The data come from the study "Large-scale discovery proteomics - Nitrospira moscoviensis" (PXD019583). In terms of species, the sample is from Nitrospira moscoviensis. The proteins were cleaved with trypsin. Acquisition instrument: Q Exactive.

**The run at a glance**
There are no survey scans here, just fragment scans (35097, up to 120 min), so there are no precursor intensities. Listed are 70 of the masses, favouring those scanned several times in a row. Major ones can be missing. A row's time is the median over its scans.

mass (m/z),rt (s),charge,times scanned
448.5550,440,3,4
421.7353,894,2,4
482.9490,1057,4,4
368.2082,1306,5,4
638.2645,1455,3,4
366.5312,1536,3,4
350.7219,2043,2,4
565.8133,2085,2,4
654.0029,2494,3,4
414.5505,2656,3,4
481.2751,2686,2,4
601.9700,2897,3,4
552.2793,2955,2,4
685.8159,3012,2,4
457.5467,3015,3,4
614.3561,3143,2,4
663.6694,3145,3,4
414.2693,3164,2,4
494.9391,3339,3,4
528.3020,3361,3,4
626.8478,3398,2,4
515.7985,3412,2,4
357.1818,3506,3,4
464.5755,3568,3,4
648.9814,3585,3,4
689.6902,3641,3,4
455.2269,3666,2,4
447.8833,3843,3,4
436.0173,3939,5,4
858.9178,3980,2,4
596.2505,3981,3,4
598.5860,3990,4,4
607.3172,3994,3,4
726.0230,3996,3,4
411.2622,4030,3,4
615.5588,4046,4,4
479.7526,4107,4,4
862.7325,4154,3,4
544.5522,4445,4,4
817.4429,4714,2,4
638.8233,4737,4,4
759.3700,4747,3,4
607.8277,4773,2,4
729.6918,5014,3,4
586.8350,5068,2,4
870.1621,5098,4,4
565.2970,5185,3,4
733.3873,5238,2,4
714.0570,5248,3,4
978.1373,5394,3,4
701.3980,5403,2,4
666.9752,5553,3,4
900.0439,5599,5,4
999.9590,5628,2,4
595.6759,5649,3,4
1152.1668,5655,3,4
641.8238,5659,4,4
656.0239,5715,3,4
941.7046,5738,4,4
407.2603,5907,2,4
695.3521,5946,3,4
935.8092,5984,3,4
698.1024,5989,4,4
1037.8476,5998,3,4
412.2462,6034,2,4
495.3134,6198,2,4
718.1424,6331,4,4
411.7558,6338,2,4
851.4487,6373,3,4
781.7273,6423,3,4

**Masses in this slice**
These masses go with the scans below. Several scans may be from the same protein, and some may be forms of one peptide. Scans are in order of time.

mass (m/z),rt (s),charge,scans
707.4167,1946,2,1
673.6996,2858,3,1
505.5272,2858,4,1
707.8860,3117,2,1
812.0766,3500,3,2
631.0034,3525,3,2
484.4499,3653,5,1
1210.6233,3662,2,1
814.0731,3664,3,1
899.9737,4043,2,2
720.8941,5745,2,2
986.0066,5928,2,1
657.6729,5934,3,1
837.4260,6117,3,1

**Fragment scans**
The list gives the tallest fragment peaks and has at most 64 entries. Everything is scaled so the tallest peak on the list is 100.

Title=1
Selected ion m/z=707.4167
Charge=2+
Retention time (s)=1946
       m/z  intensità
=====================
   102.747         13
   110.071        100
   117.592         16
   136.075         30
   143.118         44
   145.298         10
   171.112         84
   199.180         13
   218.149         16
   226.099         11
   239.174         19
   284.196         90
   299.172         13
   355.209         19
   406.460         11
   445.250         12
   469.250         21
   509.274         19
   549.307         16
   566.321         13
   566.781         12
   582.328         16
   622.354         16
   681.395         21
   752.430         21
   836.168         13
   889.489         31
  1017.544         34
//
Candidate peptides:
#1 AVLLGAHAVLNHAK (0.99)
Fragment ions:
110.07: imm H
143.12: a2
171.11: b2
218.15: y2
284.20: b3
355.21: y3
445.25: y8++
469.25: y4
509.27: y10++
582.33: y5
622.35: y12++
681.40: y6
752.43: y7
889.49: y8
1017.54: y10

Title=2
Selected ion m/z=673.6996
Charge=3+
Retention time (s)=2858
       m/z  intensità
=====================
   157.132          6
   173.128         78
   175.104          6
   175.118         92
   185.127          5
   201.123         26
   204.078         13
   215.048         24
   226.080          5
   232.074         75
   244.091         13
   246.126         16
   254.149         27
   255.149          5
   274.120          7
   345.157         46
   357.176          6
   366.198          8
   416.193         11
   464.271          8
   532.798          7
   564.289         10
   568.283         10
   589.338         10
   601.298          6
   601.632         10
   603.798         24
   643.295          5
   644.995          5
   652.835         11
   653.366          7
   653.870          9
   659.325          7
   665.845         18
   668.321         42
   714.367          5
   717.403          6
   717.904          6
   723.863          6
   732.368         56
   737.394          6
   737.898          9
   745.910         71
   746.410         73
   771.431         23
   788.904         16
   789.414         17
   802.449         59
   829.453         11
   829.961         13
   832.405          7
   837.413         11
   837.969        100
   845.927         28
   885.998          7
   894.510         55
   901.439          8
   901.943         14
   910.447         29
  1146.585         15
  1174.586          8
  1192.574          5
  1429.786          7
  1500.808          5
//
Candidate peptides:
#1 AC[Carbamidomethyl]LALGQQLHRPVLTADR (0.99)
Fragment ions:
157.13: internal LA-CO
175.12: y1
185.13: internal LA
204.08: a2
232.07: b2
246.13: internal C[Carbamidomethyl]L-CO
274.12: internal C[Carbamidomethyl]L
345.16: b3
416.19: b4
464.27: y8++
532.80: y9++
568.28: b6-H2O
589.34: y10++
653.37: y11++
653.87: y11++ iso1
717.40: y12++
717.90: y12++ iso1
737.39: y13-NH3++
737.90: y13-NH3++ iso1
745.91: y13++
746.41: y13++ iso1
771.43: y7
802.45: y14++
829.45: y15-NH3++
829.96: b15++
837.97: y15++
886.00: y16-NH3++
894.51: y16++

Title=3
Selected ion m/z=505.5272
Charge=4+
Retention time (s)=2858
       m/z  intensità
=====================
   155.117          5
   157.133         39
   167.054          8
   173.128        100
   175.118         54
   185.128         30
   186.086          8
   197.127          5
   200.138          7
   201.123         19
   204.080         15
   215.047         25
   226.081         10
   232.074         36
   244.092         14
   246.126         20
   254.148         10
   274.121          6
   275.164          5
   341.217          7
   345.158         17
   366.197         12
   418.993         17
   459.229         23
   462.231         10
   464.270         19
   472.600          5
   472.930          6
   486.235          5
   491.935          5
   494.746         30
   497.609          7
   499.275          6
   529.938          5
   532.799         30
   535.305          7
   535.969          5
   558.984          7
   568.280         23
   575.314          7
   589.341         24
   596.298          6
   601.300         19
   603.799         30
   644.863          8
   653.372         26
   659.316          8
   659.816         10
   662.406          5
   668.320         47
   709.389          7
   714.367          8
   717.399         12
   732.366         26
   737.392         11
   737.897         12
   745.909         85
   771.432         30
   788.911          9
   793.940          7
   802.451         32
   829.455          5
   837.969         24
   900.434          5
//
The same neutral mass as scan 2, in a different charge state and at about the same time. Shared peaks include that scan's y8++, y9++, y10++, y11++, y12++, y13++, y14++ and y15++.
Candidate peptides:
#1 AC[Carbamidomethyl]LALGQQLHRPVLTADR (0.99)
Fragment ions:
157.13: internal LA-CO
175.12: y1
185.13: internal LA
186.09: internal GQ
197.13: internal PV
204.08: a2
232.07: b2
246.13: internal C[Carbamidomethyl]L-CO
274.12: internal C[Carbamidomethyl]L
345.16: b3
462.23: y4
464.27: y8++
497.61: y13+++
532.80: y9++
535.31: y14+++
558.98: y15+++
575.31: y5
589.34: y10++
644.86: y11-NH3++
653.37: y11++
717.40: y12++
737.39: y13-NH3++
737.90: y13-NH3++ iso1
745.91: y13++
771.43: y7
793.94: y14-NH3++
802.45: y14++
829.46: y15-NH3++
837.97: y15++

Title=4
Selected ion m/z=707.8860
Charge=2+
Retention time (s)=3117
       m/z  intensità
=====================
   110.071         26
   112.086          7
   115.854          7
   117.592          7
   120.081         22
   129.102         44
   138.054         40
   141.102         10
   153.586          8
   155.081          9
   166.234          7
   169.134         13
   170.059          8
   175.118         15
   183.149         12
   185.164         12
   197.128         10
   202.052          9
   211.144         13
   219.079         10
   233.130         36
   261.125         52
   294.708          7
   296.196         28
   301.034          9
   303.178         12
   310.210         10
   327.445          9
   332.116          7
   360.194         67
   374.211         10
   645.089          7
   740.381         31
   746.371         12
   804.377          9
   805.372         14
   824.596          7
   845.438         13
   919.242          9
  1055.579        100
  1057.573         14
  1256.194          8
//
Candidate peptides:
#1 M[Oxidation]LVPIVVEQTNR (0.90)
Fragment ions:
112.09: imm R-NH3
175.12: y1
197.13: b2-CH4SO
233.13: a2
261.13: b2
296.20: b3-CH4SO
310.21: internal LVP
360.19: b3
746.37: y6
845.44: y7
1055.58: y9

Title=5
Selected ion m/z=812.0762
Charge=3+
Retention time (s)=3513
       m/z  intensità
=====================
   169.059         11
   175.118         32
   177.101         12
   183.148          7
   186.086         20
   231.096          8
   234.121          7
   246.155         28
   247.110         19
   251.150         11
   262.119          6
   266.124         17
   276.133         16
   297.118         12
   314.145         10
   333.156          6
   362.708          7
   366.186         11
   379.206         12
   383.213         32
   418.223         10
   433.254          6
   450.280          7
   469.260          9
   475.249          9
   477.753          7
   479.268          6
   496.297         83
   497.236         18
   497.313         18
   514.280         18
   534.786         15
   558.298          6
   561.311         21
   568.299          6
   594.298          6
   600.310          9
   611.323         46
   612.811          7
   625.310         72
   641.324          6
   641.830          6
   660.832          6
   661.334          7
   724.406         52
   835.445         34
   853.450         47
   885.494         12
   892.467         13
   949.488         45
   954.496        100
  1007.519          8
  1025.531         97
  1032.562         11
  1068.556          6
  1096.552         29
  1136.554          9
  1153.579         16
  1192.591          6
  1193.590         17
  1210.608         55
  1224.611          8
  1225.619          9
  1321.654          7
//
Candidate peptides:
#1 VM[Oxidation]IHQPLGGFQGQATEIDIHAR (0.99)
Fragment ions:
175.12: y1
186.09: internal QG
231.10: internal TE
246.16: y2
247.11: b2
251.15: internal IH
262.12: internal GGF
266.12: internal HQ
276.13: internal FQ
314.15: internal QGQ
333.16: internal GFQ
362.71: y6++
366.19: y3-NH3
379.21: internal IHQ
383.21: y3
418.22: b7++
433.25: b4-CH4SO
475.25: b9++
477.75: y8++
479.27: y4-NH3
496.30: y4
561.31: b5-CH4SO
568.30: y10-H2O++
594.30: y5-NH3
600.31: internal PLGGFQ
611.32: y5
612.81: b11++
625.31: b5
641.32: b12++
641.83: b12++ iso1
660.83: y12-H2O++
661.33: y12-H2O++ iso1
724.41: y6
835.45: b7
853.45: y7
885.49: b9-CH4SO
892.47: b8
949.49: b9
954.50: y8
1007.52: y9-H2O
1025.53: y9
1032.56: b10-CH4SO
1068.56: a10
1096.55: b10
1136.55: y10-NH3
1192.59: y11-H2O
1193.59: y11-NH3
1210.61: y11
1224.61: b11
1225.62: b11 iso1
1321.65: y12-NH3

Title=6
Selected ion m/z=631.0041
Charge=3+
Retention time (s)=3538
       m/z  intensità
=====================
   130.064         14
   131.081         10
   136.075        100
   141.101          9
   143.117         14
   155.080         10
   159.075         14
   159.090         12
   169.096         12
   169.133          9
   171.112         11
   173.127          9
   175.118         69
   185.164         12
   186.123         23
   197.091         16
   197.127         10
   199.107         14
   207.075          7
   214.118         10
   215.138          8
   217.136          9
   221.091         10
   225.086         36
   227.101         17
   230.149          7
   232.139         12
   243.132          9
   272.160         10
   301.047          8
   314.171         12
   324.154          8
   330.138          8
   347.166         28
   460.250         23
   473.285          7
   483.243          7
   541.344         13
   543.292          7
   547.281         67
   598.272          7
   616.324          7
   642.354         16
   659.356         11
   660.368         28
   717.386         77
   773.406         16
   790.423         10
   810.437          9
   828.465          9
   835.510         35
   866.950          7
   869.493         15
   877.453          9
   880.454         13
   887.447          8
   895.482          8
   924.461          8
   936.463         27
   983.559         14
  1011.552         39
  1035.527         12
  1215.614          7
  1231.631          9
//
Candidate peptides:
#1 TGLLRPATSNYGLSLGDR (0.99)
Fragment ions:
131.08: a2
136.08: imm Y
141.10: internal PA-CO
143.12: internal GL-CO
159.08: b2
169.10: internal PA
171.11: internal GL
175.12: y1
221.09: internal YG
272.16: b3
330.14: y3-NH3
347.17: y3
460.25: y4
541.34: b5
547.28: y5
616.32: b12++
642.35: y6-H2O
660.37: y6
717.39: y7
880.45: y8
895.48: y17++
983.56: a10
1011.55: b10
1231.63: b12

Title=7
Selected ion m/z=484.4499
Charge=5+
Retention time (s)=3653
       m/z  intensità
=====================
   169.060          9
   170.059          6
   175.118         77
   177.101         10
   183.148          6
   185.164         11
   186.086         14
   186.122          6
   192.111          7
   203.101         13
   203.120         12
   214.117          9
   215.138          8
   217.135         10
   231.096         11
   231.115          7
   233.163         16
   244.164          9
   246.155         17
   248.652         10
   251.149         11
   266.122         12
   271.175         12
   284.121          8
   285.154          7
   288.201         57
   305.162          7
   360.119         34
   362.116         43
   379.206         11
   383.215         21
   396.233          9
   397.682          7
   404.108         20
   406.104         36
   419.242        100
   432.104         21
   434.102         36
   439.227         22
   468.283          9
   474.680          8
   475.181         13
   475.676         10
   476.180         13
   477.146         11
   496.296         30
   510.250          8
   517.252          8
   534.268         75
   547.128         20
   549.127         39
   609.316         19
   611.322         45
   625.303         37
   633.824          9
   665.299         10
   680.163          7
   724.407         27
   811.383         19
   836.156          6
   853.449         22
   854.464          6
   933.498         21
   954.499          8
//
Compared with scan 5, this peptide measures about 15.99 Da lighter. Recurring here: that scan's y1, y2, y3, y4, y5, y6, y7 and y8. Moved by the same mass: that scan's b2 to 231.12, b5 to 609.32, b9 to 933.50.
Candidate peptides:
#1 VMIHQPLGGFQGQATEIDIHAR (0.99)
Fragment ions:
175.12: y1
192.11: y3++
203.12: a2
231.12: b2
246.16: y2
248.65: y4++
285.15: y7+++
305.16: b5++
379.21: internal IHQ
383.22: y3
496.30: y4
510.25: internal MIHQ
609.32: b5
611.32: y5
724.41: y6
853.45: y7
933.50: b9
954.50: y8

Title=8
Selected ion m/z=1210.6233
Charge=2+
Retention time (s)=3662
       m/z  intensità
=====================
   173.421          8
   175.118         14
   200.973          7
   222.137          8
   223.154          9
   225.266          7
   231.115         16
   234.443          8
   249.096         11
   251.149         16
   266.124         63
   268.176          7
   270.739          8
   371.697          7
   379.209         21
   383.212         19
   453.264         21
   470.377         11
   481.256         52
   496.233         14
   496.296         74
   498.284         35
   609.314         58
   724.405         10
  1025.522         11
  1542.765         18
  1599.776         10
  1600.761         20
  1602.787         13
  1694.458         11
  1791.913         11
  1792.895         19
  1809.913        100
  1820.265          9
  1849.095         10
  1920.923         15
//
Candidate peptides:
#1 VMIHQPLGGFQGQATEIDIHAR via the M+2 peak (0.90)
Fragment ions:
175.12: y1
223.15: internal IH-CO
231.12: b2
251.15: internal IH
266.12: internal HQ
379.21: internal IHQ
383.21: y3
453.26: a4
481.26: b4
496.30: y4
609.31: b5
724.41: y6
1025.52: y9
1542.77: y14
1599.78: y15
1791.91: y17-H2O
1792.90: y17-NH3
1809.91: y17

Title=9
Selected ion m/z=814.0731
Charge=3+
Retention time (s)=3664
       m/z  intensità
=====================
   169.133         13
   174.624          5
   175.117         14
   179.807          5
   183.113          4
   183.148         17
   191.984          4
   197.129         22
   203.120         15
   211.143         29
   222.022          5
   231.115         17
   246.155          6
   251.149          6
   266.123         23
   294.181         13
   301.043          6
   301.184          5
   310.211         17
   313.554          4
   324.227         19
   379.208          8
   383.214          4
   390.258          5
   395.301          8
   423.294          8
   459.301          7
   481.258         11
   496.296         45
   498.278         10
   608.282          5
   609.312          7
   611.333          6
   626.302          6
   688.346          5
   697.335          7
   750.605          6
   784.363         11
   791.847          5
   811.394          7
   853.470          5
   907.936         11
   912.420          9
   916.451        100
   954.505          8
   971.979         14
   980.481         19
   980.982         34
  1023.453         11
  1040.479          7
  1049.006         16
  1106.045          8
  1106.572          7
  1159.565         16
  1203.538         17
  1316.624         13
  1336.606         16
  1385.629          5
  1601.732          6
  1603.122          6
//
Candidate peptides: not identified

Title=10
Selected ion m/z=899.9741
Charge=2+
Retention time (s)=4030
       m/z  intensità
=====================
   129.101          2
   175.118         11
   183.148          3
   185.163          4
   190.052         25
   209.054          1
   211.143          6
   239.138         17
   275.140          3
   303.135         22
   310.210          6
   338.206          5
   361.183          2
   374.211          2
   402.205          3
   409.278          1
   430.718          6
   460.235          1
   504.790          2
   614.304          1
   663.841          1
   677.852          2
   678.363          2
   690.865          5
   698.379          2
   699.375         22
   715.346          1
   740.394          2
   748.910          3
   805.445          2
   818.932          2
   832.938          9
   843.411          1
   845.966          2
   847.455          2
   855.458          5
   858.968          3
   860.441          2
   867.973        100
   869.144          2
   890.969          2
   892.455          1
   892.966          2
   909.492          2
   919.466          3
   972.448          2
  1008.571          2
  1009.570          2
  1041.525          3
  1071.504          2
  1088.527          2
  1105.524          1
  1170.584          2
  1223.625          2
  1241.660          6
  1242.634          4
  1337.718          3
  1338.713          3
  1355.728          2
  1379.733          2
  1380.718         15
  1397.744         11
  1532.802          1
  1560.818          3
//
Candidate peptides:
#1 [Acetyl]-M[Oxidation]LVPIVVEQTNRGER (0.99)
Fragment ions:
175.12: y1
183.15: internal PI-CO
190.05: b1
211.14: internal PI
239.14: b2-CH4SO
275.14: a2
303.14: b2
310.21: internal LVP
338.21: b3-CH4SO
361.18: y3
374.21: a3
402.21: b3
409.28: internal VPIV
430.72: y7++
614.30: y5-NH3
690.87: y12-NH3++
699.38: y12++
715.35: y6-NH3
740.39: y13-NH3++
748.91: y13++
805.45: y14++
843.41: y7-NH3
867.97: prec-CH4SO++
890.97: prec-H2O++
972.45: y8-NH3
1071.50: y9-NH3
1170.58: y10-NH3
1379.73: y12-H2O
1380.72: y12-NH3
1397.74: y12

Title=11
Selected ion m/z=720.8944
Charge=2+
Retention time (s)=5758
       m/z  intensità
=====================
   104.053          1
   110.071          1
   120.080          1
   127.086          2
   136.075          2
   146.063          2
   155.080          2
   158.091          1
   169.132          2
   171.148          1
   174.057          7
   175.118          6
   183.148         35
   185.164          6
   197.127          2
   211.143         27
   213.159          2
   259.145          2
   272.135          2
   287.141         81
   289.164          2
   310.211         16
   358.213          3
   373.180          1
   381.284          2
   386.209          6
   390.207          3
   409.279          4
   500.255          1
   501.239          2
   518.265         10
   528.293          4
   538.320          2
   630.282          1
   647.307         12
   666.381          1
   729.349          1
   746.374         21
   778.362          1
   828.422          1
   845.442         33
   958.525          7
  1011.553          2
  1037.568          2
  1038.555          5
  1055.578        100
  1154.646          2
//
Against scan 4, this peptide measures about 26.02 Da heavier. The peaks in common include scan 4's y1, y6, y7 and y9. Moved by the same mass: scan 4's b2 to 287.14, b3 to 386.21.
Candidate peptides:
#1 [Acetyl]-MLVPIVVEQTNR (0.99)
Fragment ions:
104.05: imm M
146.06: a1
158.09: y1-NH3
169.13: internal VP-CO
174.06: b1
175.12: y1
183.15: internal PI-CO
185.16: internal LV-CO
197.13: internal VP
211.14: internal PI
213.16: internal LV
259.15: a2
272.14: y2-NH3
287.14: b2
289.16: y2
310.21: internal LVP
358.21: a3
373.18: y3-NH3
386.21: b3
390.21: y3
409.28: internal VPIV
500.26: y4-H2O
501.24: y4-NH3
518.27: y4
528.29: y9++
538.32: internal PIVVE
630.28: y5-NH3
647.31: y5
666.38: internal PIVVEQ
729.35: y6-NH3
746.37: y6
828.42: y7-NH3
845.44: y7
958.53: y8
1037.57: y9-H2O
1038.56: y9-NH3
1055.58: y9
1154.65: y10

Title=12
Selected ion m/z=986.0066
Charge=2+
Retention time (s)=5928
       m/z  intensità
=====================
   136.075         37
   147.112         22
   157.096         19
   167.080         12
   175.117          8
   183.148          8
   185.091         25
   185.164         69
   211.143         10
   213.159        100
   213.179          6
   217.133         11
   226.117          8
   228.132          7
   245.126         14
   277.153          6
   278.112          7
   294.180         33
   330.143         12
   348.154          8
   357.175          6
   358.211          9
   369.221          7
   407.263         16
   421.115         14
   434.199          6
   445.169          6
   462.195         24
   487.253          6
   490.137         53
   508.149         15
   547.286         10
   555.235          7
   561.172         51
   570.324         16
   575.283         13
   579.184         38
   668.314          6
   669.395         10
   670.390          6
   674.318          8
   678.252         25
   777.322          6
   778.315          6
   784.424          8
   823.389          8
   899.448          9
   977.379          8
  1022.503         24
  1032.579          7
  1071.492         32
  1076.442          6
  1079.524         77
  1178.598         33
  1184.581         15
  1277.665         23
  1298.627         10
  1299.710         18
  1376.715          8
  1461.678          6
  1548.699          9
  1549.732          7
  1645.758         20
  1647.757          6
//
Candidate peptides:
#1 LVIPSYNLGDDDVYLFK (0.99)
Fragment ions:
136.08: imm Y
147.11: y1
185.16: a2
213.16: b2
277.15: y2-NH3
294.18: y2
330.14: internal PSY-H2O
348.15: internal PSY
407.26: y3
462.20: internal PSYN
570.32: y4
575.28: internal PSYNL
669.40: y5
784.42: y6
823.39: y14++
899.45: y7
1071.49: y9
1184.58: y10
1298.63: y11
1461.68: y12
1548.70: y13
1645.76: y14

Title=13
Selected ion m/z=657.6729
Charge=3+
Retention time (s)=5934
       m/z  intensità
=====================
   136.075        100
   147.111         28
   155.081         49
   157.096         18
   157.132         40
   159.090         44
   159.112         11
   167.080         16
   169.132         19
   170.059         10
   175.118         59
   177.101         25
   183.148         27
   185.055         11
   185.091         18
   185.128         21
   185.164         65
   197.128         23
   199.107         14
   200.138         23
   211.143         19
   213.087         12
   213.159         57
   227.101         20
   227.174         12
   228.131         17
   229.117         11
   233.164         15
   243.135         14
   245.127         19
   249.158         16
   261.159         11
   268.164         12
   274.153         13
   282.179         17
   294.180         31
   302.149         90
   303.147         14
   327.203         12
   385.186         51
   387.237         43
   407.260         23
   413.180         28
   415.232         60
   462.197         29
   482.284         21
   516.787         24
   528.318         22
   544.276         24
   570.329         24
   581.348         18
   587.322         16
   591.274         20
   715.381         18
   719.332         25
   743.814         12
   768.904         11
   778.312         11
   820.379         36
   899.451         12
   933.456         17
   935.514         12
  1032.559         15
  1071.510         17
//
The same neutral mass as scan 12, at another charge and at about the same time. Shared peaks include that scan's b2, y1, y2, y3, y4, y7 and y9.
Candidate peptides:
#1 LVIPSYNLGDDDVYLFK (0.90)
Fragment ions:
136.08: imm Y
147.11: y1
185.16: a2
213.16: b2
294.18: y2
407.26: y3
462.20: internal PSYN
570.33: y4
899.45: y7
1071.51: y9

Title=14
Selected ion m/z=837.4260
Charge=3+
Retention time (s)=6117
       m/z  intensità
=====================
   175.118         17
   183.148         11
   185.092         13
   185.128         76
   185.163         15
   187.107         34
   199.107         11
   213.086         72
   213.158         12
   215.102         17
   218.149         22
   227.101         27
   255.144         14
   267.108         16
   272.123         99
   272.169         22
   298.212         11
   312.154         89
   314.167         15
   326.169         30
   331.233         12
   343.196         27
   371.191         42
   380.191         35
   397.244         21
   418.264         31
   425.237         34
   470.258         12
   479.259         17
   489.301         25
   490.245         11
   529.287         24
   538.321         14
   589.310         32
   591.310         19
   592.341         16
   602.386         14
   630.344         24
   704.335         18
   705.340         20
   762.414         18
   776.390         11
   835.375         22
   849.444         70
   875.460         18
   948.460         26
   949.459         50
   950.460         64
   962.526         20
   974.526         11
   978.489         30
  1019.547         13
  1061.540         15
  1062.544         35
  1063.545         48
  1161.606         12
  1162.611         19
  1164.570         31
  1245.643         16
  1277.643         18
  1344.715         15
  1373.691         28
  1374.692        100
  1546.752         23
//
Candidate peptides:
#1 GVDVVIEHIGPEVWESC[Carbamidomethyl]LASLAK via the M+2 peak (0.99)
Fragment ions:
218.15: y2
272.12: b3
314.17: internal VDV
326.17: internal PEV
331.23: y3
343.20: a4
371.19: b4
380.19: internal IEH
418.26: y4
470.26: b5
479.26: internal VIEH
489.30: y5
602.39: y6
762.41: y7
849.44: b8
962.53: b9
978.49: y9
1019.55: b10
1164.57: y10
1245.64: b12
1344.72: b13
1546.75: y14

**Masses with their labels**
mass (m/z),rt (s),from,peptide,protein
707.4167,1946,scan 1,AVLLGAHAVLNHAK,Putative NAD-dependent alcohol dehydrogenase (A0A0K2GB28)
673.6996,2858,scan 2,AC[Carbamidomethyl]LALGQQLHRPVLTADR,PIN domain-containing protein (A0A0K2GEP3)
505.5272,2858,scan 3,AC[Carbamidomethyl]LALGQQLHRPVLTADR,PIN domain-containing protein (A0A0K2GEP3)
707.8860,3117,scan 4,M[Oxidation]LVPIVVEQTNR,clpP
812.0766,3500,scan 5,VM[Oxidation]IHQPLGGFQGQATEIDIHAR,clpP
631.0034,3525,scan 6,TGLLRPATSNYGLSLGDR,PIN domain-containing protein (A0A0K2GEP3)
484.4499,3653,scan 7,VMIHQPLGGFQGQATEIDIHAR,clpP
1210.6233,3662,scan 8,VMIHQPLGGFQGQATEIDIHAR via the M+2 peak,clpP
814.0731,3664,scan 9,unassigned,-
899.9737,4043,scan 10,[Acetyl]-M[Oxidation]LVPIVVEQTNRGER,clpP
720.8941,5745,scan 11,[Acetyl]-MLVPIVVEQTNR,clpP
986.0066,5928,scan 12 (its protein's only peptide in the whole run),LVIPSYNLGDDDVYLFK,Putative Patatin-like phospholipase (A0A0K2GER8) (rests on one peptide)
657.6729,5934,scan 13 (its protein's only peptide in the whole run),LVIPSYNLGDDDVYLFK,Putative Patatin-like phospholipase (A0A0K2GER8) (rests on one peptide)
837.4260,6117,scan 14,GVDVVIEHIGPEVWESC[Carbamidomethyl]LASLAK via the M+2 peak,Putative NAD-dependent alcohol dehydrogenase (A0A0K2GB28)

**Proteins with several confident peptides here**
- Scans 1 and 14: 2 peptides of Putative NAD-dependent alcohol dehydrogenase (NITMOv2_1733, A0A0K2GB28). These scans cover residues 207-220 and 235-257 of its 342 residues.
- Scans 2, 3 and 6: 2 peptides of PIN domain-containing protein (NITMOv2_3011, A0A0K2GEP3). These scans cover residues 77-112 of its 127 residues.
- Scans 4, 5, 7, 8, 10 and 11: 3 peptides of ATP-dependent Clp protease proteolytic subunit (clpP, A0A0K2G6Z7). These scans cover residues 1-15 and 119-140 of its 210 residues.